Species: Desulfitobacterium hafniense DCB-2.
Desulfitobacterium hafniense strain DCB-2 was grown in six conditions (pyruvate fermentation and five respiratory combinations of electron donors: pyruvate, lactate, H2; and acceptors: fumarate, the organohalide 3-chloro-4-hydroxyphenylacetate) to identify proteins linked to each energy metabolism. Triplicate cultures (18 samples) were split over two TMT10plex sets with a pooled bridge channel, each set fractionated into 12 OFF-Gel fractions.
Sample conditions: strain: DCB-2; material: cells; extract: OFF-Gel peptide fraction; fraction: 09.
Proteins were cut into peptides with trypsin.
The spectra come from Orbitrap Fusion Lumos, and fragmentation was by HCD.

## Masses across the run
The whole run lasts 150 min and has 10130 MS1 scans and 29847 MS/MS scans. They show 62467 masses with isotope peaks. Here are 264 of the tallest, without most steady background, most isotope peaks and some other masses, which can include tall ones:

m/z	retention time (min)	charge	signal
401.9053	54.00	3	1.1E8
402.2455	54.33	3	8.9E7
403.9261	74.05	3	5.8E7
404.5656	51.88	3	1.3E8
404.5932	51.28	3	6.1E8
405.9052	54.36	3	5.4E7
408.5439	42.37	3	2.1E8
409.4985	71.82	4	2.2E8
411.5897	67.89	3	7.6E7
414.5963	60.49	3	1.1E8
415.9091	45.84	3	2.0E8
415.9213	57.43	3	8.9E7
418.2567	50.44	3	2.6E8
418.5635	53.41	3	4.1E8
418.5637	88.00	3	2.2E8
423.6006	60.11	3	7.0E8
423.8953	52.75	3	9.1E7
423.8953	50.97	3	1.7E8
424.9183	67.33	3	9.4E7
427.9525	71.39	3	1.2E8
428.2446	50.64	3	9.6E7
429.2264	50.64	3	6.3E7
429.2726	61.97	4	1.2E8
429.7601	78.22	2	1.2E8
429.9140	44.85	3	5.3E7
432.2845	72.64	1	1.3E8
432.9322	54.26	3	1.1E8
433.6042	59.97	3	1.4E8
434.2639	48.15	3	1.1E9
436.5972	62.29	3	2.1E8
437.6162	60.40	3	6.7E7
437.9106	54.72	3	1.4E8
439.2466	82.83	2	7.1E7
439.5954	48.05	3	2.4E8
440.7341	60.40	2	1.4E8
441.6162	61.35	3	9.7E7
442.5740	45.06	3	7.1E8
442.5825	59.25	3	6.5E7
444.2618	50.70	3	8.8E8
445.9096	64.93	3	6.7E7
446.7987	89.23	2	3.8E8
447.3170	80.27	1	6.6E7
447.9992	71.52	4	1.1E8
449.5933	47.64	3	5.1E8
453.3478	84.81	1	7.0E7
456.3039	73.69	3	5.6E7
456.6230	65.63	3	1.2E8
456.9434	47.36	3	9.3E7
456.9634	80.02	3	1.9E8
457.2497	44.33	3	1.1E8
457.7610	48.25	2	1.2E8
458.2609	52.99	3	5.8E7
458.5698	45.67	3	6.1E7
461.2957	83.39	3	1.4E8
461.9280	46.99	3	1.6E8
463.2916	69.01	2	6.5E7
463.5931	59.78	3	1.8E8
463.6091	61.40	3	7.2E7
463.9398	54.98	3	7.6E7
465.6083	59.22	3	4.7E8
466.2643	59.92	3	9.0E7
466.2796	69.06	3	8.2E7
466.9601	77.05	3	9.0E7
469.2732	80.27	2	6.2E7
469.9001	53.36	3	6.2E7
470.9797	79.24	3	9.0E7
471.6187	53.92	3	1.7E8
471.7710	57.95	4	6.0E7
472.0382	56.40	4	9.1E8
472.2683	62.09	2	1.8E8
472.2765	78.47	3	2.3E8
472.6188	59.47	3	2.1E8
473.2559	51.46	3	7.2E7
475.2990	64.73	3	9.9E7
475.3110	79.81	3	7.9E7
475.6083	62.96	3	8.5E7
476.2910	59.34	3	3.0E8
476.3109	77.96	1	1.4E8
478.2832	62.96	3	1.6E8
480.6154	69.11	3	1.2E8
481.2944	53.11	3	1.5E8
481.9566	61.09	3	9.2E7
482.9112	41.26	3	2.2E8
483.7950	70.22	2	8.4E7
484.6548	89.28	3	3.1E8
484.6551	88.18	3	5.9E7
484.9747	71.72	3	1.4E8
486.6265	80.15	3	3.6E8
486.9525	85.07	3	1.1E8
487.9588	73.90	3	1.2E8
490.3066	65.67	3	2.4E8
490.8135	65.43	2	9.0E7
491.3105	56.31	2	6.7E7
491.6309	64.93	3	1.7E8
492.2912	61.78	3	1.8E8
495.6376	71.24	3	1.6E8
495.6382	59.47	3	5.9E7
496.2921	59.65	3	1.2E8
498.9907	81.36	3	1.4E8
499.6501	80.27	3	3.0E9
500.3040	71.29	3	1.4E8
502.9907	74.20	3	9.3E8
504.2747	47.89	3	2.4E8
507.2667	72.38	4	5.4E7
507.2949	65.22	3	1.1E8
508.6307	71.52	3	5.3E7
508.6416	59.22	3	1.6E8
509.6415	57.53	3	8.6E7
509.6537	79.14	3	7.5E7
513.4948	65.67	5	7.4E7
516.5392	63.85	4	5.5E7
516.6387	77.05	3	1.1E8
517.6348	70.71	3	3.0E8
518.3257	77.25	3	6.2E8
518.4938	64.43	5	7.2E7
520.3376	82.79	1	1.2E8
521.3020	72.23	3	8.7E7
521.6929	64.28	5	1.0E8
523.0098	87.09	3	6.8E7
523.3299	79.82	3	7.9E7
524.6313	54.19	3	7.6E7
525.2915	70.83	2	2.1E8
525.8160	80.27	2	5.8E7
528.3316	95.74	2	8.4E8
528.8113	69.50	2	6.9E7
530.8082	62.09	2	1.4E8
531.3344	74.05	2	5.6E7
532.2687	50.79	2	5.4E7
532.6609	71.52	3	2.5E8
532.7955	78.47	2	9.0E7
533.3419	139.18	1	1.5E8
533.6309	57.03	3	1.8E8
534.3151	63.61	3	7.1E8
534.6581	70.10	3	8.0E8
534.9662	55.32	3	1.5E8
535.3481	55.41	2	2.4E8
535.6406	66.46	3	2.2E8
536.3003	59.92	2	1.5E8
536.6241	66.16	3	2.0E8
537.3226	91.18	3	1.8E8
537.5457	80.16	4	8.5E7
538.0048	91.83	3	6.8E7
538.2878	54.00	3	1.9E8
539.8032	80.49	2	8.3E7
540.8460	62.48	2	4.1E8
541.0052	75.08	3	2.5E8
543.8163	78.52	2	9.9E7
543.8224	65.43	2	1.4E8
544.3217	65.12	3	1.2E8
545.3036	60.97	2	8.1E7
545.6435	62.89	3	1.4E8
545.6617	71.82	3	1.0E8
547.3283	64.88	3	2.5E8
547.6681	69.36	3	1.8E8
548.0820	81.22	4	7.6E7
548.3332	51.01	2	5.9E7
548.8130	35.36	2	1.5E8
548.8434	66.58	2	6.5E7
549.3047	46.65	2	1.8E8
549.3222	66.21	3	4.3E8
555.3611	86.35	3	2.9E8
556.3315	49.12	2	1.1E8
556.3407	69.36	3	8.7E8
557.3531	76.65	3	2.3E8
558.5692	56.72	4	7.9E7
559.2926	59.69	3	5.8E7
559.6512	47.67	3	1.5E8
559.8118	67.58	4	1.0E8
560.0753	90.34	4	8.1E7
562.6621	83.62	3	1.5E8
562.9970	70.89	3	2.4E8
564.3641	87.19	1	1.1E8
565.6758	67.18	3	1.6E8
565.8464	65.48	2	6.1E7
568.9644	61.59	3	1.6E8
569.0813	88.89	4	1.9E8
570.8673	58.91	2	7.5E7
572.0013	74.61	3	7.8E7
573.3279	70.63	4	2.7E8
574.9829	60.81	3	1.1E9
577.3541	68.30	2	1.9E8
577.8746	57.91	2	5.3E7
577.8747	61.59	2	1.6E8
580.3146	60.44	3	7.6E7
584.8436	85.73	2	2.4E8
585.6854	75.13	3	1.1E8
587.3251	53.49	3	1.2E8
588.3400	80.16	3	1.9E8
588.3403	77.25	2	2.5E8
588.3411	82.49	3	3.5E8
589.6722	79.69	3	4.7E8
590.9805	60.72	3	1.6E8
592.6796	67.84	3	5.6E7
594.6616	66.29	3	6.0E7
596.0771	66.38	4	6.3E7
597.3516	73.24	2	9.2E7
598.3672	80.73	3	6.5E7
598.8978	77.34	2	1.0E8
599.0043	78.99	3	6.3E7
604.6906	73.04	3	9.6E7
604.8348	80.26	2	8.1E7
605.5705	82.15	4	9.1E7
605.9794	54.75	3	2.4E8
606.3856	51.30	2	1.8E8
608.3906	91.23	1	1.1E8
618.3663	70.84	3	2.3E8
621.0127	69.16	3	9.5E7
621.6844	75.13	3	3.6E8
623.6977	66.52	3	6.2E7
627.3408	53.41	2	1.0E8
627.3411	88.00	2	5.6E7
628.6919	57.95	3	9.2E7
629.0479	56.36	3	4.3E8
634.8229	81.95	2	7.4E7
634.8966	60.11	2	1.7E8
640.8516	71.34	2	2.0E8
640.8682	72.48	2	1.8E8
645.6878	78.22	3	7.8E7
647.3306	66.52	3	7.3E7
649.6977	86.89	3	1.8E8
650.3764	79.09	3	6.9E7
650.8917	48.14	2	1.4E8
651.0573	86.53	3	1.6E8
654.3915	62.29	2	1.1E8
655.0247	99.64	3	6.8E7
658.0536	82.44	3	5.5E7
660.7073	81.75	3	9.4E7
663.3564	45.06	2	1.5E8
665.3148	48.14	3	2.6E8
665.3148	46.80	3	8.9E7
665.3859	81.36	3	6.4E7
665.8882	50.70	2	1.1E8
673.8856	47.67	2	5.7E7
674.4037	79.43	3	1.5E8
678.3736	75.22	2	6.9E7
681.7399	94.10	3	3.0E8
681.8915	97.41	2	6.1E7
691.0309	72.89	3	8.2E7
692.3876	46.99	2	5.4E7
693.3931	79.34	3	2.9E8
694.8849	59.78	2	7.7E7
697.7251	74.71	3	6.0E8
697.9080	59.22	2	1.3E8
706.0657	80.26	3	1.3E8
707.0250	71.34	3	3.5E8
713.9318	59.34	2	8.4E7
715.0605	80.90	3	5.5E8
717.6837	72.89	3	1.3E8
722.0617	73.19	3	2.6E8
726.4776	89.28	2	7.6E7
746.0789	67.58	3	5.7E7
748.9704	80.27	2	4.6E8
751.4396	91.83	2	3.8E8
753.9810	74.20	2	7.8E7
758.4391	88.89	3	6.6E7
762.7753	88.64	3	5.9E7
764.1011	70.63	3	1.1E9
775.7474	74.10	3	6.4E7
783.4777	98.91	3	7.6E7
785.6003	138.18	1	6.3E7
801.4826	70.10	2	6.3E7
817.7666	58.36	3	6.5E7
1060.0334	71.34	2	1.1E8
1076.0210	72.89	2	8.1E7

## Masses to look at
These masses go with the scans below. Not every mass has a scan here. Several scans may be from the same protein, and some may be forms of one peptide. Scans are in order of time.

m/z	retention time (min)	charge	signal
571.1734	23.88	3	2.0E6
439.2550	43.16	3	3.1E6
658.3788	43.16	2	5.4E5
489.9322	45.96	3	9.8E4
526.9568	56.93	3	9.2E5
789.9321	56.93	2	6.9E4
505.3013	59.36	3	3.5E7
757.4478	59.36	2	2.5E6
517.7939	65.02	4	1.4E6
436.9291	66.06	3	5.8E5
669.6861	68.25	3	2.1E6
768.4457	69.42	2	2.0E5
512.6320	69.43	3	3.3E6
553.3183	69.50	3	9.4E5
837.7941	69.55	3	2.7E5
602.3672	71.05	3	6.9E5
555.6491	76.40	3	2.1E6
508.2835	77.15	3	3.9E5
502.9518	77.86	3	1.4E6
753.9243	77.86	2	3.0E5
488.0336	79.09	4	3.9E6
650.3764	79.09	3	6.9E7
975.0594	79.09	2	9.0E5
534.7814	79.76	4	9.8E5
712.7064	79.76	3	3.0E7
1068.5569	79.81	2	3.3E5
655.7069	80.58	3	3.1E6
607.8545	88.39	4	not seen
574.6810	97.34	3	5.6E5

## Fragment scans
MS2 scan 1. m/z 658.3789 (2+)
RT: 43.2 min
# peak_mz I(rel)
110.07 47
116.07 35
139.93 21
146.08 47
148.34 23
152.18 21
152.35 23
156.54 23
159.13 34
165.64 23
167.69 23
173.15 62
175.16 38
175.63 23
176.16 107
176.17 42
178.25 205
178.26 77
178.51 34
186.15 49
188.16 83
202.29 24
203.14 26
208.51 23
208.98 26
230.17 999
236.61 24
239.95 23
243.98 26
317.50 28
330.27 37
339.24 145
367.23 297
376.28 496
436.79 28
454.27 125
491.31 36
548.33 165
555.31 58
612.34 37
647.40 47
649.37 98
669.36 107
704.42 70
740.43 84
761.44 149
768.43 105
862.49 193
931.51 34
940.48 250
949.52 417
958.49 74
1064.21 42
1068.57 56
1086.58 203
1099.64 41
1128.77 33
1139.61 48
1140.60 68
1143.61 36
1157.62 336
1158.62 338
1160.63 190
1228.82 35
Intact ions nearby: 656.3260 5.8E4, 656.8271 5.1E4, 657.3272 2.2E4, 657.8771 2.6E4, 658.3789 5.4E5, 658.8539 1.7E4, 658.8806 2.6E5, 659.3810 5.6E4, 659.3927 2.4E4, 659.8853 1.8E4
Call: (+229.16)-HSTGGVGDK(+229.16), 0.99
Protein: Pyrimidine-nucleoside phosphorylase (Dhaf_3447, B8FPN3)
Ions assigned: [(110.07, "immonium H"), (230.17, "whole tag"), (339.24, "a1"), (367.23, "b1"), (376.28, "y1"), (454.27, "b2"), (491.31, "y2"), (548.33, "y3"), (555.31, "b3"), (612.34, "b4"), (647.40, "y4"), (649.37, "parent-H2O 2+"), (669.36, "b5"), (704.42, "y5"), (740.43, "a6"), (761.44, "y6"), (768.43, "b6"), (862.49, "y7"), (931.51, "y8-H2O"), (940.48, "b8"), (949.52, "y8")]

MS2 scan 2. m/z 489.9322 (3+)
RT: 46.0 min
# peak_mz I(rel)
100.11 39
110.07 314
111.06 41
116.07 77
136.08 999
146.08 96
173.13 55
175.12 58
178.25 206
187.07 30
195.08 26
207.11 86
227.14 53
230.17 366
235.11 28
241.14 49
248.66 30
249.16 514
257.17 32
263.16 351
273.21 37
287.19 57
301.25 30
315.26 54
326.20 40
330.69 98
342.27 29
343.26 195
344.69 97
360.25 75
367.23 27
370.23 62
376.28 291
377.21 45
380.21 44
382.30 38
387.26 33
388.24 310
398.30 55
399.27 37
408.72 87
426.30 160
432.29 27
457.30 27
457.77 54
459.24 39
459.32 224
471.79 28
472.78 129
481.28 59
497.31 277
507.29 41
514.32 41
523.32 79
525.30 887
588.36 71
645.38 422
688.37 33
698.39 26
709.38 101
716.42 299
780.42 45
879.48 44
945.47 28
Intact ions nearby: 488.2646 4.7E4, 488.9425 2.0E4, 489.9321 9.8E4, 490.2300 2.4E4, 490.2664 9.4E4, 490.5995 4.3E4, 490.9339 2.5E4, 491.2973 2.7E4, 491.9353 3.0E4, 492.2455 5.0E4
Call: (+229.16)-GTHYAGEM(+15.99)K(+229.16), 0.99
Protein: Phosphoenolpyruvate carboxykinase (ATP) (pckA, B8FZX0)
Ions assigned: [(110.07, "immonium H"), (136.08, "immonium Y"), (187.07, "int GE"), (207.11, "int YA-CO"), (230.17, "whole tag"), (235.11, "int YA"), (263.16, "b3 2+"), (287.19, "b1"), (344.69, "b4 2+"), (360.25, "a2"), (370.23, "b2-H2O"), (376.28, "y1"), (380.21, "b5 2+"), (388.24, "b2"), (408.72, "b6 2+"), (459.32, "y2-CH4SO"), (497.31, "a3"), (507.29, "b3-H2O"), (523.32, "y2"), (525.30, "b3"), (588.36, "y3-CH4SO"), (645.38, "y4-CH4SO"), (688.37, "b4"), (709.38, "y4"), (716.42, "y5-CH4SO"), (780.42, "y5"), (879.48, "y6-CH4SO"), (945.47, "b7")]

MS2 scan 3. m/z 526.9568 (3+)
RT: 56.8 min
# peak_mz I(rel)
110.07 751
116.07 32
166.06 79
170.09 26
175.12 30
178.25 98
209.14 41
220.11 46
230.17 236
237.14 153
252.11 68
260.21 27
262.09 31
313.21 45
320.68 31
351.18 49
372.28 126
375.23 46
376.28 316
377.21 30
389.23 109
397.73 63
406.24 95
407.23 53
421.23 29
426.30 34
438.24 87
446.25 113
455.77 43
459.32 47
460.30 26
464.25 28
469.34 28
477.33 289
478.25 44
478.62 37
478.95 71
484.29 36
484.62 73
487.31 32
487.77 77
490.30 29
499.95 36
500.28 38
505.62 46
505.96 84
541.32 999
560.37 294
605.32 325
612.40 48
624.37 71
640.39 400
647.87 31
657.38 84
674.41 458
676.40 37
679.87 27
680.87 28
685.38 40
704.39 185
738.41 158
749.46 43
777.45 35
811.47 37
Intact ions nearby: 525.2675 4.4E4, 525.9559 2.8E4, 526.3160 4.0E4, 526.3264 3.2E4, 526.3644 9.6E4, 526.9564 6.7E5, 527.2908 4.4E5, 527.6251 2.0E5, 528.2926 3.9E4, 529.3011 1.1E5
Call: (+229.16)-M(+15.99)IDVHNM(+15.99)TK(+229.16), 0.99
Protein: ABC transporter related (Dhaf_3333, B8G2K1)
Ions assigned: [(110.07, "immonium H"), (230.17, "whole tag"), (351.18, "int VHN"), (376.28, "y1"), (377.21, "b1"), (406.24, "y5-CH4SO 2+"), (421.23, "b5 2+"), (426.30, "b2-CH4SO"), (438.24, "y5 2+"), (455.77, "y6-CH4SO 2+"), (459.32, "y2-H2O"), (460.30, "y2-NH3"), (477.33, "y2"), (478.25, "b6 2+"), (487.77, "y6 2+"), (490.30, "b2"), (505.62, "parent-CH4SO 3+"), (541.32, "b3-CH4SO"), (560.37, "y3-CH4SO"), (605.32, "b3"), (624.37, "y3"), (640.39, "b4-CH4SO"), (674.41, "y4-CH4SO"), (676.40, "a4"), (704.39, "b4"), (738.41, "y4"), (777.45, "b5-CH4SO"), (811.47, "y5-CH4SO")]

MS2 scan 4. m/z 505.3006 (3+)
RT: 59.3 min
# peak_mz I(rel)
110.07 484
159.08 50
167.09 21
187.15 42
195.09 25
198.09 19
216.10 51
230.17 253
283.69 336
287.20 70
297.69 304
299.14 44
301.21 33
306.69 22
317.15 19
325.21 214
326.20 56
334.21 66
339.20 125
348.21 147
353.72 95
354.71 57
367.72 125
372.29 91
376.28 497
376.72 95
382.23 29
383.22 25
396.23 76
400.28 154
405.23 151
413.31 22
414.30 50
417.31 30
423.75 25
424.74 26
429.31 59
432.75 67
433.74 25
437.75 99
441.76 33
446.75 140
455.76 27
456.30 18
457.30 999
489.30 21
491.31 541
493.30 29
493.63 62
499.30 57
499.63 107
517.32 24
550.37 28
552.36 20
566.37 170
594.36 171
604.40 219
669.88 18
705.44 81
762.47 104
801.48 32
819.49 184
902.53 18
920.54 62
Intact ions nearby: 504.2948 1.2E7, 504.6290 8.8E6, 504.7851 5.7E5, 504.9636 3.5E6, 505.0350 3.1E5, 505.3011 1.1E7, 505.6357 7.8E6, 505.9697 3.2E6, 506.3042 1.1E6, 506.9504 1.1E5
Call: (+229.16)-GLGHTGGTIDK(+229.16), 0.99
Protein: Pyrimidine-nucleoside phosphorylase (Dhaf_3447, B8FPN3)
Ions assigned: [(110.07, "immonium H"), (159.08, "int TG"), (167.09, "int GH-CO"), (195.09, "int GH"), (198.09, "int TGG-H2O"), (216.10, "int TGG"), (230.17, "whole tag"), (287.20, "b1"), (297.69, "b4 2+"), (317.15, "int TGGT"), (339.20, "b5-H2O 2+"), (348.21, "b5 2+"), (367.72, "b6-H2O 2+"), (372.29, "a2"), (376.28, "y1"), (376.72, "b6 2+"), (396.23, "b7-H2O 2+"), (400.28, "b2"), (405.23, "b7 2+"), (429.31, "a3"), (446.75, "b8-H2O 2+"), (455.76, "b8 2+"), (457.30, "b3"), (491.31, "y2"), (499.30, "parent-H2O 3+"), (566.37, "a4"), (594.36, "b4"), (604.40, "y3"), (705.44, "y4"), (762.47, "y5"), (801.48, "y6-H2O"), (819.49, "y6"), (902.53, "y7-H2O"), (920.54, "y7")]

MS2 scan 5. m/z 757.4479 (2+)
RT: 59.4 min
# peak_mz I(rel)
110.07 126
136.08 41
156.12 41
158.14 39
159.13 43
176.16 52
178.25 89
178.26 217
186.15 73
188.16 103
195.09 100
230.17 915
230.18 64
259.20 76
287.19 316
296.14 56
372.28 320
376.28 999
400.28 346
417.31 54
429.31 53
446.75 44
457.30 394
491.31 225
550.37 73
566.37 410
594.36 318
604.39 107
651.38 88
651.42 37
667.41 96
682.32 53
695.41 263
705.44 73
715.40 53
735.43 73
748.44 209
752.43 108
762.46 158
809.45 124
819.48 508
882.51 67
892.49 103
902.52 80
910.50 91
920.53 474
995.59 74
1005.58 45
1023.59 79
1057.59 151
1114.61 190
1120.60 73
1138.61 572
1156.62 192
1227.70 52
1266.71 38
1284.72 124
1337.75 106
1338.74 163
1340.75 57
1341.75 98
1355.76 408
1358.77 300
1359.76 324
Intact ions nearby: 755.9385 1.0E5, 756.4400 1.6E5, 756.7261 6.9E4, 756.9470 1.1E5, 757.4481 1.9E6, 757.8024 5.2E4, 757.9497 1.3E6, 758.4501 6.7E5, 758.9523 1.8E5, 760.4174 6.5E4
Same neutral mass as scan 4, at another charge and at about the same time. Recurring here: that scan's b4, y1, y2, y3, y4, y5, y6 and y7.
Call: (+229.16)-GLGHTGGTIDK(+229.16), 0.99
Protein: Pyrimidine-nucleoside phosphorylase (Dhaf_3447, B8FPN3)
Ions assigned: [(110.07, "immonium H"), (195.09, "int GH"), (230.17, "whole tag"), (259.20, "a1"), (287.19, "b1"), (296.14, "int GHT"), (372.28, "a2"), (376.28, "y1"), (400.28, "b2"), (429.31, "a3"), (446.75, "b8-H2O 2+"), (457.30, "b3"), (491.31, "y2"), (566.37, "a4"), (594.36, "b4"), (604.39, "y3"), (667.41, "a5"), (695.41, "b5"), (705.44, "y4"), (748.44, "parent-H2O 2+"), (752.43, "b6"), (762.46, "y5"), (809.45, "b7"), (819.48, "y6"), (882.51, "a8"), (892.49, "b8-H2O"), (902.52, "y7-H2O"), (910.50, "b8"), (920.53, "y7"), (995.59, "a9"), (1005.58, "b9-H2O"), (1023.59, "b9"), (1057.59, "y8"), (1114.61, "y9"), (1120.60, "b10-H2O"), (1138.61, "b10"), (1227.70, "y10")]

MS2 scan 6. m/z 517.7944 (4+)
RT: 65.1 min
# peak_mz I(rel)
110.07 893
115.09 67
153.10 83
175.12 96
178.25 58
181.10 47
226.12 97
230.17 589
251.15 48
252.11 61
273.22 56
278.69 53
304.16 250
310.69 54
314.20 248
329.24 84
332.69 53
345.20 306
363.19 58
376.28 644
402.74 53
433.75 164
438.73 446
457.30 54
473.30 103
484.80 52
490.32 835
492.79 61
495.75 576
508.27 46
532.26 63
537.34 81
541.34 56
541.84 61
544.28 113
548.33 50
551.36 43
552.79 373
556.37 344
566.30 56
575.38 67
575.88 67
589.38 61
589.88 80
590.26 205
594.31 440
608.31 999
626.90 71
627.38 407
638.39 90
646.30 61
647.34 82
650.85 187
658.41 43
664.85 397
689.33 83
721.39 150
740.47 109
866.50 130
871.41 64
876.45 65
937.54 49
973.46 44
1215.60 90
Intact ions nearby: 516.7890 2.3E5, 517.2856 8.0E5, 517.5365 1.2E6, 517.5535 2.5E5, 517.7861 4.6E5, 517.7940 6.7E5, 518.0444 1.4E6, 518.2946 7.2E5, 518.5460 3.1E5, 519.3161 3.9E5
Call: (+229.16)-DYRPDNPQILHNK(+229.16), 0.99
Protein: Glycosyl transferase family 2 (Dhaf_0888, B8FX65)
Ions assigned: [(110.07, "immonium H"), (226.12, "int PQ"), (230.17, "whole tag"), (251.15, "int LH"), (252.11, "int HN"), (314.20, "y3 2+"), (332.69, "b3 2+"), (345.20, "b1"), (376.28, "y1"), (438.73, "b5 2+"), (473.30, "y2-NH3"), (490.32, "y2"), (495.75, "b6 2+"), (508.27, "b2"), (532.26, "int YRPD"), (544.28, "b7 2+"), (608.31, "b8 2+"), (627.38, "y3"), (647.34, "b3-NH3"), (664.85, "b9 2+"), (721.39, "b10 2+"), (740.47, "y4"), (876.45, "b5"), (973.46, "b6-NH3"), (1215.60, "b8")]

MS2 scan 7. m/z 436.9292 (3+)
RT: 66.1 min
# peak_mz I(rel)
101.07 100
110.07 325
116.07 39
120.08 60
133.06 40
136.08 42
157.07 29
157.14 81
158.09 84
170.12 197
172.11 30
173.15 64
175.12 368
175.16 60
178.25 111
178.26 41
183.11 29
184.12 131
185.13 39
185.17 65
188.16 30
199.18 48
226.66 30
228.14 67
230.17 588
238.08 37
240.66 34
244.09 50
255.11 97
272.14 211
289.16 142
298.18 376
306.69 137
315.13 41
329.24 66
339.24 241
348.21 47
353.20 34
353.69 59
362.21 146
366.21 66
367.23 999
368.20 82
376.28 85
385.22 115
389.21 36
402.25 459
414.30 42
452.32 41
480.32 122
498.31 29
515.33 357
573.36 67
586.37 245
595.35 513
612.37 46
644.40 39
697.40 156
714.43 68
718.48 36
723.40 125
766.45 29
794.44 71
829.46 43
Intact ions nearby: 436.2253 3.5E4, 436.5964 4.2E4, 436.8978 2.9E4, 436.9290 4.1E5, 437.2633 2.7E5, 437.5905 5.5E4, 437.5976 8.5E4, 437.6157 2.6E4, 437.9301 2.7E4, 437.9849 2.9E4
Call: (+229.16)-HLDQAILNR, 0.99
Protein: RNA polymerase sigma factor (Dhaf_3468, B8FQ25)
Ions assigned: [(101.07, "immonium Q"), (110.07, "immonium H"), (157.14, "int AI-CO"), (158.09, "y1-NH3"), (175.12, "y1"), (184.12, "b1 2+"), (185.13, "int AI"), (228.14, "int LN"), (230.17, "whole tag"), (240.66, "b2 2+"), (244.09, "int DQ"), (272.14, "y2-NH3"), (289.16, "y2"), (298.18, "b3 2+"), (315.13, "int DQA"), (339.24, "a1"), (353.20, "b4-H2O 2+"), (353.69, "b4-NH3 2+"), (362.21, "b4 2+"), (367.23, "b1"), (385.22, "y3-NH3"), (389.21, "b5-NH3 2+"), (402.25, "y3"), (452.32, "a2"), (480.32, "b2"), (498.31, "y4-NH3"), (515.33, "y4"), (586.37, "y5"), (595.35, "b3"), (697.40, "y6-NH3"), (714.43, "y6"), (723.40, "b4"), (766.45, "a5"), (794.44, "b5"), (829.46, "y7")]

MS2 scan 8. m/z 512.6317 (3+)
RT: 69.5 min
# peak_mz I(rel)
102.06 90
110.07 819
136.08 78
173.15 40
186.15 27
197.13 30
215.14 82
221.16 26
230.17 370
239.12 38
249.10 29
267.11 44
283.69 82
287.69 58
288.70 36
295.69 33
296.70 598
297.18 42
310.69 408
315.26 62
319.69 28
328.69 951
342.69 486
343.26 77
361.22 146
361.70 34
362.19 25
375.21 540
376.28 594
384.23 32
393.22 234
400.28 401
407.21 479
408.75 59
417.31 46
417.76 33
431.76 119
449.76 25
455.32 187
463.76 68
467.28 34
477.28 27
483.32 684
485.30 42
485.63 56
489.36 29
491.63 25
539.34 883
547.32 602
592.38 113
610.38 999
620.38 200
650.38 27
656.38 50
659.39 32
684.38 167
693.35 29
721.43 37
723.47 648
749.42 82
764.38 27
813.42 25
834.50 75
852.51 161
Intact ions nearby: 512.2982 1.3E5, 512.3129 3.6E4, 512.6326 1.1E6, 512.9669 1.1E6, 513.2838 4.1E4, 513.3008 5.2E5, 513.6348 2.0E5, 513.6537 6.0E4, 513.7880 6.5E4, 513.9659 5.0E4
Call: (+229.16)-LGM(+15.99)HELAYK(+229.16), 0.99
Protein: Glycosyl transferase family 2 (Dhaf_0888, B8FX65)
Ions assigned: [(102.06, "immonium E"), (110.07, "immonium H"), (136.08, "immonium Y"), (230.17, "whole tag"), (239.12, "int HE-CO"), (249.10, "int HE-H2O"), (267.11, "int HE"), (297.18, "y3-NH3 2+"), (315.26, "a1"), (342.69, "b4 2+"), (343.26, "b1"), (376.28, "y1"), (400.28, "b2"), (407.21, "b5 2+"), (463.76, "b6 2+"), (483.32, "b3-CH4SO"), (539.34, "y2"), (547.32, "b3"), (610.38, "y3"), (620.38, "b4-CH4SO"), (656.38, "a4"), (684.38, "b4"), (723.47, "y4"), (749.42, "b5-CH4SO"), (813.42, "b5"), (834.50, "y5-H2O"), (852.51, "y5")]

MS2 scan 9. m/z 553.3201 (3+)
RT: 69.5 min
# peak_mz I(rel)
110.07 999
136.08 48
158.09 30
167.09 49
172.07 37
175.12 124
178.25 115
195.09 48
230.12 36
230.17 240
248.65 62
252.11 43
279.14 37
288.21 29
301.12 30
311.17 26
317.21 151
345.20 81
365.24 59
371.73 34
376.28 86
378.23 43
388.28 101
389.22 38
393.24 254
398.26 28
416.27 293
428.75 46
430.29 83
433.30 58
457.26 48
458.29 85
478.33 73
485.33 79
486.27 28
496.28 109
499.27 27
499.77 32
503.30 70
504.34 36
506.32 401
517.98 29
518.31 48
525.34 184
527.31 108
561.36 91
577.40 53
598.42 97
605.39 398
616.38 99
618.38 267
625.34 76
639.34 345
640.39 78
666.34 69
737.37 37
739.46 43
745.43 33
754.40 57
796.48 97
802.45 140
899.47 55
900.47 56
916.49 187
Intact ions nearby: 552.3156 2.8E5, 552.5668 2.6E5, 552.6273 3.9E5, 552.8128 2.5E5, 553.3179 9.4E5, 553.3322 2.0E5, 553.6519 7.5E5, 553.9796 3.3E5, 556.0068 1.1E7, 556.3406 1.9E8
Call: (+229.16)-YIVHNGEINTIR, 0.99
Protein: Glutamate synthase (Ferredoxin) (Dhaf_0946, B8FYC2)
Ions assigned: [(110.07, "immonium H"), (136.08, "immonium Y"), (158.09, "y1-NH3"), (172.07, "int NG"), (175.12, "y1"), (230.17, "whole tag"), (252.11, "int HN"), (288.21, "y2"), (301.12, "int NGE"), (365.24, "a1"), (371.73, "b4 2+"), (393.24, "b1"), (428.75, "b5 2+"), (457.26, "b6 2+"), (478.33, "a2"), (486.27, "y4-NH3"), (503.30, "y4"), (506.32, "b2"), (577.40, "a3"), (605.39, "b3"), (616.38, "y5"), (745.43, "y6"), (802.45, "y7"), (899.47, "y8-NH3"), (900.47, "y8-NH3 M+1"), (916.49, "y8")]

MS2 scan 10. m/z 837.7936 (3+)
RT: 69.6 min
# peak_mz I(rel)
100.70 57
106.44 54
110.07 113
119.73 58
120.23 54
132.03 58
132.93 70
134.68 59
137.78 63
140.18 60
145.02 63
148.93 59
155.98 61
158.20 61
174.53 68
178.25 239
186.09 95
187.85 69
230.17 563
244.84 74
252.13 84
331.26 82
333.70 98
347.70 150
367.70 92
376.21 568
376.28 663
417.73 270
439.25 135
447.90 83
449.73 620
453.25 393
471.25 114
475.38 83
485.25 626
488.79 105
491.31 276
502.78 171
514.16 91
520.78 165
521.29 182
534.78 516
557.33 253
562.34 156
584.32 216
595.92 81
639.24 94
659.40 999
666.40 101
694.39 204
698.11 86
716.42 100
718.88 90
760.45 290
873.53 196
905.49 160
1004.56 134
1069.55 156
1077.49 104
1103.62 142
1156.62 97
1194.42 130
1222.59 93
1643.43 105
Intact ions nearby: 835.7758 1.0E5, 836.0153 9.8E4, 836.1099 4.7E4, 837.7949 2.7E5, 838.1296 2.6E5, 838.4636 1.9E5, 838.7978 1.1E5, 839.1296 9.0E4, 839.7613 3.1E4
Call: (+229.16)-VNNHGM(+15.99)AVVGQTANLTPADK(+229.16), 0.99
Protein: Pyrimidine-nucleoside phosphorylase (Dhaf_3447, B8FPN3)
Ions assigned: [(110.07, "immonium H"), (186.09, "int GQ"), (230.17, "whole tag"), (347.70, "b4 2+"), (367.70, "b5-NH3 2+"), (376.21, "b5 2+"), (376.28, "y1"), (449.73, "b6 2+"), (485.25, "b7 2+"), (491.31, "y2"), (534.78, "b8 2+"), (557.33, "b3"), (562.34, "y3"), (584.32, "b9 2+"), (659.40, "y4"), (666.40, "a4"), (694.39, "b4"), (760.45, "y5"), (873.53, "y6"), (905.49, "b7-CH4SO"), (1004.56, "b8-CH4SO"), (1103.62, "b9-CH4SO")]

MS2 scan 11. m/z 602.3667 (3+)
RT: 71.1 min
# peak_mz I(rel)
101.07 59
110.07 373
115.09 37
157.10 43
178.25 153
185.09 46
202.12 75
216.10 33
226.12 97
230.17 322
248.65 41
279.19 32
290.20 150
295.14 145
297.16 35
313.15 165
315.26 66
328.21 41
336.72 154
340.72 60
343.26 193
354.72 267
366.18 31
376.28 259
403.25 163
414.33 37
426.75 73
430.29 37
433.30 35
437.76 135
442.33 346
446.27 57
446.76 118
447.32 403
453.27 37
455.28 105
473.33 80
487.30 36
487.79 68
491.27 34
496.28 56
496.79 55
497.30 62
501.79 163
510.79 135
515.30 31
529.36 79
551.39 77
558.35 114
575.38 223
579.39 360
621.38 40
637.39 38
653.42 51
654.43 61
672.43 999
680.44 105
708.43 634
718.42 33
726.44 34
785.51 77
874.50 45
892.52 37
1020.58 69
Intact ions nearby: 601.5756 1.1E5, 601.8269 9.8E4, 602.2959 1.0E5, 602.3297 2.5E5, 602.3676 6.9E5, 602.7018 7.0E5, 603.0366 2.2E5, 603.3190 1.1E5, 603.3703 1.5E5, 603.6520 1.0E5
Call: (+229.16)-IVHEPSQLPQAK(+229.16), 0.99
Protein: Pyrimidine-nucleoside phosphorylase (Dhaf_3447, B8FPN3)
Ions assigned: [(101.07, "immonium Q"), (110.07, "immonium H"), (157.10, "int PS-CO"), (185.09, "int PS"), (216.10, "int SQ"), (226.12, "int PQ"), (230.17, "whole tag"), (290.20, "b3 2+"), (295.14, "int PSQ-H2O"), (297.16, "int PQA"), (313.15, "int PSQ"), (315.26, "a1"), (328.21, "y4-NH3 2+"), (336.72, "y4 2+"), (343.26, "b1"), (354.72, "b4 2+"), (366.18, "int VHE"), (376.28, "y1"), (403.25, "b5 2+"), (414.33, "a2"), (430.29, "y2-NH3"), (437.76, "b6-H2O 2+"), (442.33, "b2"), (446.76, "b6 2+"), (447.32, "y2"), (501.79, "b7-H2O 2+"), (510.79, "b7 2+"), (551.39, "a3"), (558.35, "y3-NH3"), (575.38, "y3"), (579.39, "b3"), (672.43, "y4"), (680.44, "a4"), (708.43, "b4"), (785.51, "y5"), (874.50, "b6-H2O"), (892.52, "b6"), (1020.58, "b7")]

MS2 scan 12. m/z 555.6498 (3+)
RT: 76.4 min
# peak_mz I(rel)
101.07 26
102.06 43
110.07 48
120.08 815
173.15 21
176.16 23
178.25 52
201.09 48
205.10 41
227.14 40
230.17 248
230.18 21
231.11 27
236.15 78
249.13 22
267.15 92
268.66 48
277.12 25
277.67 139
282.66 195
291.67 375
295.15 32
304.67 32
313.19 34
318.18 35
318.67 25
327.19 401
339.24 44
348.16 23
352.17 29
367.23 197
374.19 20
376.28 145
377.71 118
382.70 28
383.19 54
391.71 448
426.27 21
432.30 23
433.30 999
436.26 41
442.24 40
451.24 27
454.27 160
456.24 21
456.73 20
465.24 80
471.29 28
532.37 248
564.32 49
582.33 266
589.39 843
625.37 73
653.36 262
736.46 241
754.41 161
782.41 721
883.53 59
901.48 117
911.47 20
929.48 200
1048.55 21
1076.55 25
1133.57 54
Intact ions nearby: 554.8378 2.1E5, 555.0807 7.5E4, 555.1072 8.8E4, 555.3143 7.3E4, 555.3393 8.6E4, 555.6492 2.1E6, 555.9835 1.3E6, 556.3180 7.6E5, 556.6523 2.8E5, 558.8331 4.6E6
Call: (+229.16)-HSQAEFFGVGK(+229.16), 0.99
Protein: Permease (Dhaf_0047, B8FY11)
Ions assigned: [(101.07, "immonium Q"), (102.06, "immonium E"), (110.07, "immonium H"), (120.08, "immonium F"), (201.09, "int AE"), (205.10, "int FG"), (230.17, "whole tag"), (249.13, "int EF-CO"), (267.15, "int FF-CO"), (277.12, "int EF"), (282.66, "b3-H2O 2+"), (291.67, "b3 2+"), (295.15, "int FF"), (318.18, "b4-H2O 2+"), (318.67, "b4-NH3 2+"), (327.19, "b4 2+"), (339.24, "a1"), (348.16, "int AEF"), (352.17, "int FFG"), (367.23, "b1"), (376.28, "y1"), (382.70, "b5-H2O 2+"), (383.19, "b5-NH3 2+"), (391.71, "b5 2+"), (426.27, "a2"), (433.30, "y2"), (436.26, "b2-H2O"), (454.27, "b2"), (456.24, "b6-H2O 2+"), (456.73, "b6-NH3 2+"), (465.24, "b6 2+"), (532.37, "y3"), (564.32, "b3-H2O"), (582.33, "b3"), (589.39, "y4"), (625.37, "a4"), (653.36, "b4"), (736.46, "y5"), (754.41, "a5"), (782.41, "b5"), (883.53, "y6"), (901.48, "a6"), (911.47, "b6-H2O"), (929.48, "b6"), (1048.55, "a7"), (1076.55, "b7"), (1133.57, "b8")]

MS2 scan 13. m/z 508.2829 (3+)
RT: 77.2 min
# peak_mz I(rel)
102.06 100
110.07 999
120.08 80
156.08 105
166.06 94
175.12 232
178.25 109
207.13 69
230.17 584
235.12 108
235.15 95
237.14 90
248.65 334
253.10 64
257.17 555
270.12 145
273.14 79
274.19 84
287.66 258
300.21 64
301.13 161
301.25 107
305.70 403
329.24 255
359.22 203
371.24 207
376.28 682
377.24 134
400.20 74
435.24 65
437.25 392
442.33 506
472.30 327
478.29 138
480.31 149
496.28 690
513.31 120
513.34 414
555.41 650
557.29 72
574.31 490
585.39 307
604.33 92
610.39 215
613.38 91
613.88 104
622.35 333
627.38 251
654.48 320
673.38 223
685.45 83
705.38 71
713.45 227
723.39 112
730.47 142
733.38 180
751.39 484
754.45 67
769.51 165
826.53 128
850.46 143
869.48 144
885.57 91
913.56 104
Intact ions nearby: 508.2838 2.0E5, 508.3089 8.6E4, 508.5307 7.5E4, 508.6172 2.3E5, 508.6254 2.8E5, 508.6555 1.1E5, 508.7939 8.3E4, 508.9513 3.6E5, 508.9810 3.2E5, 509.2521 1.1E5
Call: none found

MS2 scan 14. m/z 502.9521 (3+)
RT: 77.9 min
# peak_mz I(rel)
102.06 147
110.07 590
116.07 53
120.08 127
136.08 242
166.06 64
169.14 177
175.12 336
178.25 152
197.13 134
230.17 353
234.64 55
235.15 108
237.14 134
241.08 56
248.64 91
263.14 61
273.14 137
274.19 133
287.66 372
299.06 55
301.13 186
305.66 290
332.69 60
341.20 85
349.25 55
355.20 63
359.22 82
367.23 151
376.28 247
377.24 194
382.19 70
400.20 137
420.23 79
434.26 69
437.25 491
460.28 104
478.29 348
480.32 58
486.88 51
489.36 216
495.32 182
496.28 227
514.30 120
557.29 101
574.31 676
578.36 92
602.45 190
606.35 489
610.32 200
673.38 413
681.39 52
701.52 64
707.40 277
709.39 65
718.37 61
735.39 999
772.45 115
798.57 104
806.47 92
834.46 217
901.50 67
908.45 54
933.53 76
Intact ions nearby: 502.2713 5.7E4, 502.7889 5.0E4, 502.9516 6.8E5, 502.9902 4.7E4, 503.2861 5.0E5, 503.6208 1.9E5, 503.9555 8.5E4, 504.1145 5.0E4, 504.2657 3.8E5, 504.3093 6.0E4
Call: (+229.16)-FTQEVVHYVR, 0.99
Protein: Acyl-coenzyme A synthetase/AMP-(Fatty) acid ligase-like protein (Dhaf_0803, B8FWY0)
Ions assigned: [(102.06, "immonium E"), (110.07, "immonium H"), (120.08, "immonium F"), (136.08, "immonium Y"), (175.12, "y1"), (230.17, "whole tag"), (235.15, "int YV-CO"), (237.14, "int VH"), (263.14, "int YV"), (273.14, "int HY-CO"), (274.19, "y2"), (287.66, "y4 2+"), (301.13, "int HY"), (349.25, "a1"), (377.24, "b1"), (400.20, "int VHY"), (420.23, "y3-NH3"), (437.25, "y3"), (460.28, "b2-H2O"), (478.29, "b2"), (557.29, "y4-NH3"), (574.31, "y4"), (578.36, "a3"), (606.35, "b3"), (673.38, "y5"), (707.40, "a4"), (718.37, "b4-NH3"), (735.39, "b4"), (772.45, "y6"), (806.47, "a5"), (834.46, "b5"), (901.50, "y7"), (933.53, "b6")]

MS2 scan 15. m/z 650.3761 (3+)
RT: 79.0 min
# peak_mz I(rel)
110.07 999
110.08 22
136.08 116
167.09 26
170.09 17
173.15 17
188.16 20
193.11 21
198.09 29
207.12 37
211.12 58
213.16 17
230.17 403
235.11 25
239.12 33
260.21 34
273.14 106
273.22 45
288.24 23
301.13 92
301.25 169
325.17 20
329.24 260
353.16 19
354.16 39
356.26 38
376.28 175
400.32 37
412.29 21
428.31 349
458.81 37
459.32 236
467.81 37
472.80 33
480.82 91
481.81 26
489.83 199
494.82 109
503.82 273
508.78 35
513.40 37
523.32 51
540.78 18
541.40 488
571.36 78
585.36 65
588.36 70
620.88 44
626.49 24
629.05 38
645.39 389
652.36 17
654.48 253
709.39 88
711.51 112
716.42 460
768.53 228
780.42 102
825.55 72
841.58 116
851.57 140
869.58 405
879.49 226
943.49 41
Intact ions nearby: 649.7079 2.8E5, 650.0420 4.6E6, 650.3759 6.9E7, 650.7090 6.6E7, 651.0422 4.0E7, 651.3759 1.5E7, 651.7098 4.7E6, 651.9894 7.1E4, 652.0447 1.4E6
Compared with scan 2, this peptide measures about 481.33 Da heavier. Shared peaks include scan 2's y1, y2, y4 and y5. Moved by the same mass, divided by the ion's charge: that scan's b1 to 768.53 (b6 here), b2 to 869.58 (b7 here), b3 2+ to 503.82 (b8 2+ here), b4 2+ to 585.36 (b9 2+ here), b5 2+ to 620.88 (b10 2+ here).
Call: (+229.16)-VVLIGGTHYAGEM(+15.99)K(+229.16), 0.99
Protein: Phosphoenolpyruvate carboxykinase (ATP) (pckA, B8FZX0)
Ions assigned: [(110.07, "immonium H"), (136.08, "immonium Y"), (207.12, "int YA-CO"), (211.12, "int TH-CO"), (213.16, "int VL"), (230.17, "whole tag"), (235.11, "int YA"), (239.12, "int TH"), (273.14, "int HY-CO"), (301.13, "int HY"), (301.25, "a1"), (329.24, "b1"), (353.16, "int GGTH"), (376.28, "y1"), (400.32, "a2"), (428.31, "b2"), (459.32, "y2-CH4SO"), (494.82, "b8-H2O 2+"), (503.82, "b8 2+"), (508.78, "y7-CH4SO 2+"), (513.40, "a3"), (523.32, "y2"), (540.78, "y7 2+"), (541.40, "b3"), (585.36, "b9 2+"), (588.36, "y3-CH4SO"), (620.88, "b10 2+"), (626.49, "a4"), (629.05, "parent-CH4SO 3+"), (645.39, "y4-CH4SO"), (652.36, "y3"), (654.48, "b4"), (709.39, "y4"), (711.51, "b5"), (716.42, "y5-CH4SO"), (768.53, "b6"), (780.42, "y5"), (841.58, "a7"), (851.57, "b7-H2O"), (869.58, "b7"), (879.49, "y6-CH4SO"), (943.49, "y6")]

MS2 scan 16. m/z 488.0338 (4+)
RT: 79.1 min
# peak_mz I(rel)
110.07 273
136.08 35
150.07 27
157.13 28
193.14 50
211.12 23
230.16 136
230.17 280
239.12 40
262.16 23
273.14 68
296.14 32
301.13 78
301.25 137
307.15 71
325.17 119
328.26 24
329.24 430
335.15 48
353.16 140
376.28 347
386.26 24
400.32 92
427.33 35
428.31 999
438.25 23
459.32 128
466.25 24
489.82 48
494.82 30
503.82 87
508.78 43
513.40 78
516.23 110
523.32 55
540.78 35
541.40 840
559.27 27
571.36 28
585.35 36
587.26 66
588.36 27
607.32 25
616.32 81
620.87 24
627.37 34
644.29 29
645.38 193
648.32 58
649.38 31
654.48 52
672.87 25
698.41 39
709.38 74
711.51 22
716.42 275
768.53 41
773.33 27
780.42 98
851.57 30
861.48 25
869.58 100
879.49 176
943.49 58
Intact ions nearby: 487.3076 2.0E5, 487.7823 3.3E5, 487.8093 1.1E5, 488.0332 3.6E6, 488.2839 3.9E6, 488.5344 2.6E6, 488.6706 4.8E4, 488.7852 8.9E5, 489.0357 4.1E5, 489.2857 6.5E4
Same neutral mass as scan 15, in a different charge state and at about the same time. The peaks in common include scan 15's b9 2+, b10 2+, y1, y2, y4, y5, y6 and y7 2+.
Call: (+229.16)-VVLIGGTHYAGEM(+15.99)K(+229.16), 0.99
Protein: Phosphoenolpyruvate carboxykinase (ATP) (pckA, B8FZX0)
Ions assigned: [(110.07, "immonium H"), (136.08, "immonium Y"), (211.12, "int TH-CO"), (230.16, "y2-CH4SO 2+"), (230.17, "whole tag"), (239.12, "int TH"), (262.16, "y2 2+"), (273.14, "int HY-CO"), (296.14, "int GTH"), (301.13, "int HY"), (301.25, "a1"), (329.24, "b1"), (353.16, "int GGTH"), (376.28, "y1"), (400.32, "a2"), (428.31, "b2"), (459.32, "y2-CH4SO"), (494.82, "b8-H2O 2+"), (503.82, "b8 2+"), (508.78, "y7-CH4SO 2+"), (513.40, "a3"), (523.32, "y2"), (540.78, "y7 2+"), (541.40, "b3"), (585.35, "b9 2+"), (588.36, "y3-CH4SO"), (616.32, "y10-CH4SO 2+"), (620.87, "b10 2+"), (645.38, "y4-CH4SO"), (648.32, "y10 2+"), (649.38, "b11 2+"), (654.48, "b4"), (709.38, "y4"), (711.51, "b5"), (716.42, "y5-CH4SO"), (768.53, "b6"), (780.42, "y5"), (851.57, "b7-H2O"), (869.58, "b7"), (879.49, "y6-CH4SO"), (943.49, "y6")]

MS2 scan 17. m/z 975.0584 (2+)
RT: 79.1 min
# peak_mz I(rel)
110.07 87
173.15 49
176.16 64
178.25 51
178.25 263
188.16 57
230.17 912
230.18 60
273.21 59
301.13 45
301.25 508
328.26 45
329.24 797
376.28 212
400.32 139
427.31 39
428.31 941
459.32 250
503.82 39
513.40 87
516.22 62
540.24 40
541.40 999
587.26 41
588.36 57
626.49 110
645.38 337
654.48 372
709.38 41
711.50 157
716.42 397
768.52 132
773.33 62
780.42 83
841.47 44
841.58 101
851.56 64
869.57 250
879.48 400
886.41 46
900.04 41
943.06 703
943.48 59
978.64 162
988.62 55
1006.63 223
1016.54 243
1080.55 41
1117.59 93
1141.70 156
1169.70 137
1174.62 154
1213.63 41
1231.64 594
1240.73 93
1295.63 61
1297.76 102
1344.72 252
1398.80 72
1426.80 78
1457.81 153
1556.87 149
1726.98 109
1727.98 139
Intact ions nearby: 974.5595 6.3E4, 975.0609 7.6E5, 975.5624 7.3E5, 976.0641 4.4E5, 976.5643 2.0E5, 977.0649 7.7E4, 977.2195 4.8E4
The same neutral mass as scan 16, in a different charge state and at about the same time. Shared peaks include that scan's b5, b6, b7, b8 2+, y1, y4, y5 and y6.
Call: (+229.16)-VVLIGGTHYAGEM(+15.99)K(+229.16), 0.99
Protein: Phosphoenolpyruvate carboxykinase (ATP) (pckA, B8FZX0)
Ions assigned: [(110.07, "immonium H"), (230.17, "whole tag"), (301.13, "int HY"), (301.25, "a1"), (329.24, "b1"), (376.28, "y1"), (400.32, "a2"), (428.31, "b2"), (459.32, "y2-CH4SO"), (503.82, "b8 2+"), (513.40, "a3"), (541.40, "b3"), (588.36, "y3-CH4SO"), (626.49, "a4"), (645.38, "y4-CH4SO"), (654.48, "b4"), (709.38, "y4"), (711.50, "b5"), (716.42, "y5-CH4SO"), (768.52, "b6"), (780.42, "y5"), (841.58, "a7"), (851.56, "b7-H2O"), (869.57, "b7"), (879.48, "y6-CH4SO"), (943.06, "parent-CH4SO 2+"), (943.48, "y6"), (978.64, "a8"), (988.62, "b8-H2O"), (1006.63, "b8"), (1016.54, "y7-CH4SO"), (1080.55, "y7"), (1117.59, "y8-CH4SO"), (1141.70, "a9"), (1169.70, "b9"), (1174.62, "y9-CH4SO"), (1231.64, "y10-CH4SO"), (1240.73, "b10"), (1295.63, "y10"), (1297.76, "b11"), (1344.72, "y11-CH4SO"), (1398.80, "a12"), (1426.80, "b12"), (1457.81, "y12-CH4SO"), (1556.87, "y13-CH4SO")]

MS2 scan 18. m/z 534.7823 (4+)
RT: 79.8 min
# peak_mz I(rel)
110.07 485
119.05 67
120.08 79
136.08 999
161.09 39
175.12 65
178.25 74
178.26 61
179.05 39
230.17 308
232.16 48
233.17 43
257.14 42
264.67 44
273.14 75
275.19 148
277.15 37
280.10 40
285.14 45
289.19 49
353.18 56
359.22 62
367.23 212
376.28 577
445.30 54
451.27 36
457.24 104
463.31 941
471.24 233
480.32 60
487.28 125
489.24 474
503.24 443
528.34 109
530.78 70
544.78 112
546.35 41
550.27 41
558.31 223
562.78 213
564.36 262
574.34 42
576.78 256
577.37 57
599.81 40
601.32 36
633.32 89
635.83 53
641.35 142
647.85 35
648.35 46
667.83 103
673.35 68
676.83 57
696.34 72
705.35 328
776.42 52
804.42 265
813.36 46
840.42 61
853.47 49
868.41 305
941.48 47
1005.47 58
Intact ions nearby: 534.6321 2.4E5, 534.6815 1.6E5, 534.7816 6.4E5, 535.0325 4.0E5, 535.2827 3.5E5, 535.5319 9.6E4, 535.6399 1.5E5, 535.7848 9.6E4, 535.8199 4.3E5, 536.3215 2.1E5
Call: (+229.16)-EQAM(+15.99)YHFLSGYTSK(+229.16), 0.99
Protein: Phosphoenolpyruvate carboxykinase (ATP) (pckA, B8FZX0)
Ions assigned: [(110.07, "immonium H"), (120.08, "immonium F"), (136.08, "immonium Y"), (230.17, "whole tag"), (232.16, "y2 2+"), (257.14, "int HF-CO"), (285.14, "int HF"), (359.22, "b1"), (376.28, "y1"), (445.30, "y2-H2O"), (463.31, "y2"), (487.28, "b2"), (503.24, "b6 2+"), (546.35, "y3-H2O"), (558.31, "b3"), (564.36, "y3"), (576.78, "b7 2+"), (633.32, "b8 2+"), (641.35, "b4-CH4SO"), (667.83, "b9-H2O 2+"), (676.83, "b9 2+"), (696.34, "b10-H2O 2+"), (705.35, "b4"), (804.42, "b5-CH4SO"), (840.42, "a5"), (853.47, "y6-H2O"), (868.41, "b5"), (941.48, "b6-CH4SO"), (1005.47, "b6")]

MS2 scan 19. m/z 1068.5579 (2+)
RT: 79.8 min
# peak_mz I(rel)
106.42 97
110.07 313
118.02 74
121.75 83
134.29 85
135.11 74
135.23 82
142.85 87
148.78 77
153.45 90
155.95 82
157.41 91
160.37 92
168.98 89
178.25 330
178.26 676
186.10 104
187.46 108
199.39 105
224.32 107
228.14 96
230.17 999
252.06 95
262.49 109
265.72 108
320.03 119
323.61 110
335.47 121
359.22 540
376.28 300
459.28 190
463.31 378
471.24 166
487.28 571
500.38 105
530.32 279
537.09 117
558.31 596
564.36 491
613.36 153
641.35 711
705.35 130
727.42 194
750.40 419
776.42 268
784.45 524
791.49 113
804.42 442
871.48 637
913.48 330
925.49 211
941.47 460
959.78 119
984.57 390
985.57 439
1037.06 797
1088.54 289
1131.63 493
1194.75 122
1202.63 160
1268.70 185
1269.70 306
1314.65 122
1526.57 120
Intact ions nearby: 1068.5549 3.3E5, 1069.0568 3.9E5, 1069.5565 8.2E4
Same neutral mass as scan 18, at another charge and at about the same time. The peaks in common include scan 18's b1, b2, b3, b4, y1, y2 and y3.
Call: (+229.16)-EQAM(+15.99)YHFLSGYTSK(+229.16), 0.99
Protein: Phosphoenolpyruvate carboxykinase (ATP) (pckA, B8FZX0)
Ions assigned: [(110.07, "immonium H"), (230.17, "whole tag"), (359.22, "b1"), (376.28, "y1"), (459.28, "a2"), (463.31, "y2"), (487.28, "b2"), (530.32, "a3"), (558.31, "b3"), (564.36, "y3"), (641.35, "b4-CH4SO"), (705.35, "b4"), (727.42, "y4"), (784.45, "y5"), (804.42, "b5-CH4SO"), (871.48, "y6"), (941.47, "b6-CH4SO"), (984.57, "y7"), (985.57, "y7 M+1"), (1088.54, "b7-CH4SO"), (1131.63, "y8"), (1268.70, "y9")]

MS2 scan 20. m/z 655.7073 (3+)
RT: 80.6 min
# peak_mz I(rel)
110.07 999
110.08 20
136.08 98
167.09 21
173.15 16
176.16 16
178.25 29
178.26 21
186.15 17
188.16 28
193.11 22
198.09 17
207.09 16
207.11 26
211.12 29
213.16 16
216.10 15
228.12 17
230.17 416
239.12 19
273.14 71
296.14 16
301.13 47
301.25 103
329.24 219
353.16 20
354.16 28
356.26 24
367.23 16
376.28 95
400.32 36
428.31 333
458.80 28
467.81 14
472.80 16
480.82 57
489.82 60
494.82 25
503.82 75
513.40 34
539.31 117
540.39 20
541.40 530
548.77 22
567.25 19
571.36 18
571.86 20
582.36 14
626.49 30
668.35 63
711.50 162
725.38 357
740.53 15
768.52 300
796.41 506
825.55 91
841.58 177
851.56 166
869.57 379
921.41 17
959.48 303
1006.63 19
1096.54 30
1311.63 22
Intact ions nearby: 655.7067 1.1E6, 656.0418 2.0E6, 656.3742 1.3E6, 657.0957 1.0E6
Compared with scan 15, this peptide measures about 15.99 Da heavier. Shared peaks include that scan's b1, b2, b3, b5, b6, b7, b8 2+ and y1. Shifted by that mass: scan 15's y2 to 539.31, y3 to 668.35, y4 to 725.38, y5 to 796.41, y6 to 959.48.
Call: (+229.16)-VVLIGGTHYAGEM(+31.99)K(+229.16), 0.90
Protein: Phosphoenolpyruvate carboxykinase (ATP) (pckA, B8FZX0)
Ions assigned: [(110.07, "immonium H"), (136.08, "immonium Y"), (198.09, "int GGT-H2O"), (211.12, "int TH-CO"), (213.16, "int VL"), (216.10, "int GGT"), (230.17, "whole tag"), (239.12, "int TH"), (273.14, "int HY-CO"), (296.14, "int GTH"), (301.13, "int HY"), (301.25, "a1"), (329.24, "b1"), (353.16, "int GGTH"), (376.28, "y1"), (400.32, "a2"), (428.31, "b2"), (494.82, "b8-H2O 2+"), (503.82, "b8 2+"), (513.40, "a3"), (539.31, "y2"), (541.40, "b3"), (548.77, "y7 2+"), (668.35, "y3"), (711.50, "b5"), (725.38, "y4"), (740.53, "a6"), (768.52, "b6"), (796.41, "y5"), (841.58, "a7"), (851.56, "b7-H2O"), (869.57, "b7"), (959.48, "y6"), (1006.63, "b8"), (1096.54, "y7"), (1311.63, "y10")]

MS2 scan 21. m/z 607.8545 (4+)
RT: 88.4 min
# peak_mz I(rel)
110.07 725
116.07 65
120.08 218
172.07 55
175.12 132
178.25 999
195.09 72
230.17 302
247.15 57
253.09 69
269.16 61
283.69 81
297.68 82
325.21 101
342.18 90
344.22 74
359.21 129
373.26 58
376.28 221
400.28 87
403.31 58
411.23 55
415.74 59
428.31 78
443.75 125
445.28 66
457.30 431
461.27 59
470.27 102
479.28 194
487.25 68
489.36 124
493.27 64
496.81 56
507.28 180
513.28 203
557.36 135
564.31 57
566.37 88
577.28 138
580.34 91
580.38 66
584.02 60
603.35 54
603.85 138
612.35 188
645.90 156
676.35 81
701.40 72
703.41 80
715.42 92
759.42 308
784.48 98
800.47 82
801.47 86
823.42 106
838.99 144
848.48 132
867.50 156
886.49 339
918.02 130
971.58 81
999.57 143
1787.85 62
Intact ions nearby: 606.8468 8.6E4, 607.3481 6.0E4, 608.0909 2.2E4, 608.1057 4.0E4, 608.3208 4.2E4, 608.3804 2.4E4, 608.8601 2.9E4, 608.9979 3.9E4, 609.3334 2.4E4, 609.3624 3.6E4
Relative to scan 4, this peptide measures about 914.51 Da heavier. Shared peaks include scan 4's b2, b3 and b4 2+.
Call: (+229.16)-GLGHTGGTIDK(+229.16)LEAIQGFR, 0.90
Protein: Pyrimidine-nucleoside phosphorylase (Dhaf_3447, B8FPN3)
Ions assigned: [(110.07, "immonium H"), (120.08, "immonium F"), (175.12, "y1"), (230.17, "whole tag"), (297.68, "b4 2+"), (400.28, "b2"), (457.30, "b3"), (603.35, "parent-H2O 4+"), (612.35, "y15 3+"), (645.90, "y9 2+"), (703.41, "y10 2+"), (715.42, "int DK(+229.16)LE"), (801.47, "y12-H2O 2+"), (838.99, "y13 2+"), (867.50, "y14 2+"), (918.02, "y15 2+")]

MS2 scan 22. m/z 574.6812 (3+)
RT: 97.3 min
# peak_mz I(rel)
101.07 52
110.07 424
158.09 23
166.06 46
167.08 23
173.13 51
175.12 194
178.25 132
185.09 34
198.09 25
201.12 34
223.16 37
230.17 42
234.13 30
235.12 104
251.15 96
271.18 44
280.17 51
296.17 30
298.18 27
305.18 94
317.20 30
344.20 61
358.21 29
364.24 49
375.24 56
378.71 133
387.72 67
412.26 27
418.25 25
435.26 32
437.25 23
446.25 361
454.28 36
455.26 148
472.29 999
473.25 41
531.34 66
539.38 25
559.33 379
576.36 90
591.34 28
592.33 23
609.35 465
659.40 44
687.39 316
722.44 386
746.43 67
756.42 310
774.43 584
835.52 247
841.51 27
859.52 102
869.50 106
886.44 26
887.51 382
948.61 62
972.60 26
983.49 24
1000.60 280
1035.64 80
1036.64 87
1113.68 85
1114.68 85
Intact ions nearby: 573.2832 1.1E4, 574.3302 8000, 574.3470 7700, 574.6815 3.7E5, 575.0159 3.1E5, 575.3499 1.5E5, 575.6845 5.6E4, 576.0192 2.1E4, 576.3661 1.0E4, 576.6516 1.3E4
Call: (+229.16)-SELQSLLLHPSLR, 0.99
Protein: Permease (Dhaf_0047, B8FY11)
Ions assigned: [(101.07, "immonium Q"), (110.07, "immonium H"), (158.09, "y1-NH3"), (167.08, "int PS-H2O"), (173.13, "int SL-CO"), (175.12, "y1"), (185.09, "int PS"), (201.12, "int SL"), (223.16, "int LH-CO"), (230.17, "whole tag"), (235.12, "int HP"), (251.15, "int LH"), (271.18, "y2-NH3"), (280.17, "int PSL-H2O"), (296.17, "y5-H2O 2+"), (298.18, "int PSL"), (305.18, "y5 2+"), (317.20, "b1"), (358.21, "y3-NH3"), (364.24, "int LLH"), (375.24, "y3"), (418.25, "a2"), (446.25, "b2"), (454.28, "y4-H2O"), (455.26, "y4-NH3"), (472.29, "y4"), (531.34, "a3"), (559.33, "b3"), (591.34, "y5-H2O"), (592.33, "y5-NH3"), (609.35, "y5"), (659.40, "a4"), (687.39, "b4"), (722.44, "y6"), (746.43, "a5"), (756.42, "b5-H2O"), (774.43, "b5"), (835.52, "y7"), (859.52, "a6"), (869.50, "b6-H2O"), (887.51, "b6"), (948.61, "y8"), (972.60, "a7"), (1000.60, "b7"), (1035.64, "y9"), (1036.64, "y9 M+1"), (1113.68, "b8"), (1114.68, "b8 M+1")]

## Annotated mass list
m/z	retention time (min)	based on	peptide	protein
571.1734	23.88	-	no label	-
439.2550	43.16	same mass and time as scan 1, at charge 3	(+229.16)-HSTGGVGDK(+229.16)	Pyrimidine-nucleoside phosphorylase (B8FPN3)
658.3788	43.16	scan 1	(+229.16)-HSTGGVGDK(+229.16)	Pyrimidine-nucleoside phosphorylase (B8FPN3)
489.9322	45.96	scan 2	(+229.16)-GTHYAGEM(+15.99)K(+229.16)	pckA
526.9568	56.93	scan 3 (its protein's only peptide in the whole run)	(+229.16)-M(+15.99)IDVHNM(+15.99)TK(+229.16)	ABC transporter related (B8G2K1) (rests on one peptide)
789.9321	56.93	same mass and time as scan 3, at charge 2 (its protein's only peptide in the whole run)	(+229.16)-M(+15.99)IDVHNM(+15.99)TK(+229.16)	ABC transporter related (B8G2K1) (rests on one peptide)
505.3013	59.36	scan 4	(+229.16)-GLGHTGGTIDK(+229.16)	Pyrimidine-nucleoside phosphorylase (B8FPN3)
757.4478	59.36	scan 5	(+229.16)-GLGHTGGTIDK(+229.16)	Pyrimidine-nucleoside phosphorylase (B8FPN3)
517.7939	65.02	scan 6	(+229.16)-DYRPDNPQILHNK(+229.16)	Glycosyl transferase family 2 (B8FX65)
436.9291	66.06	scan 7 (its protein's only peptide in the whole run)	(+229.16)-HLDQAILNR	RNA polymerase sigma factor (B8FQ25) (rests on one peptide)
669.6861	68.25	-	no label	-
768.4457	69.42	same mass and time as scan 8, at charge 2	(+229.16)-LGM(+15.99)HELAYK(+229.16)	Glycosyl transferase family 2 (B8FX65)
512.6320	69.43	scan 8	(+229.16)-LGM(+15.99)HELAYK(+229.16)	Glycosyl transferase family 2 (B8FX65)
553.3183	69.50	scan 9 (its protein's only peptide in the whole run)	(+229.16)-YIVHNGEINTIR	Glutamate synthase (Ferredoxin) (B8FYC2) (rests on one peptide)
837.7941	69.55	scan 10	(+229.16)-VNNHGM(+15.99)AVVGQTANLTPADK(+229.16)	Pyrimidine-nucleoside phosphorylase (B8FPN3)
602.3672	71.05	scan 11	(+229.16)-IVHEPSQLPQAK(+229.16)	Pyrimidine-nucleoside phosphorylase (B8FPN3)
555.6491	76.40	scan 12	(+229.16)-HSQAEFFGVGK(+229.16)	Permease (B8FY11)
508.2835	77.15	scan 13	no label	-
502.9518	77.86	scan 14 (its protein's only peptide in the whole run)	(+229.16)-FTQEVVHYVR	Acyl-coenzyme A synthetase/AMP-(Fatty) acid ligase-like protein (B8FWY0) (rests on one peptide)
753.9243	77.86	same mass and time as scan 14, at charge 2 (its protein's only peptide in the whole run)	(+229.16)-FTQEVVHYVR	Acyl-coenzyme A synthetase/AMP-(Fatty) acid ligase-like protein (B8FWY0) (rests on one peptide)
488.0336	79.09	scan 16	(+229.16)-VVLIGGTHYAGEM(+15.99)K(+229.16)	pckA
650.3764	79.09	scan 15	(+229.16)-VVLIGGTHYAGEM(+15.99)K(+229.16)	pckA
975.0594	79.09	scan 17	(+229.16)-VVLIGGTHYAGEM(+15.99)K(+229.16)	pckA
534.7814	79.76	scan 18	(+229.16)-EQAM(+15.99)YHFLSGYTSK(+229.16)	pckA
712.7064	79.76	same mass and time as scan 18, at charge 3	(+229.16)-EQAM(+15.99)YHFLSGYTSK(+229.16)	pckA
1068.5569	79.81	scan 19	(+229.16)-EQAM(+15.99)YHFLSGYTSK(+229.16)	pckA
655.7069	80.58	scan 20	(+229.16)-VVLIGGTHYAGEM(+31.99)K(+229.16)	pckA
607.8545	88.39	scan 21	(+229.16)-GLGHTGGTIDK(+229.16)LEAIQGFR	Pyrimidine-nucleoside phosphorylase (B8FPN3)
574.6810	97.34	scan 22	(+229.16)-SELQSLLLHPSLR	Permease (B8FY11)

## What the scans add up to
- Scans 1, 4, 5, 10, 11 and 21: 5 peptides of Pyrimidine-nucleoside phosphorylase (Dhaf_3447, B8FPN3). These scans cover residues 82-90, 113-131, 143-162 and 322-333 of its 430 residues.
- Scans 2, 15, 16, 17, 18, 19 and 20: 3 peptides of Phosphoenolpyruvate carboxykinase (ATP) (pckA, B8FZX0). These scans cover residues 170-183 and 348-361 of its 513 residues.
- Scans 6 and 8: 2 peptides of Glycosyl transferase family 2 (Dhaf_0888, B8FX65). These scans cover residues 325-333 and 340-352 of its 363 residues.
- Scans 12 and 22: 2 peptides of Permease (Dhaf_0047, B8FY11). These scans cover residues 97-109 and 397-407 of its 524 residues.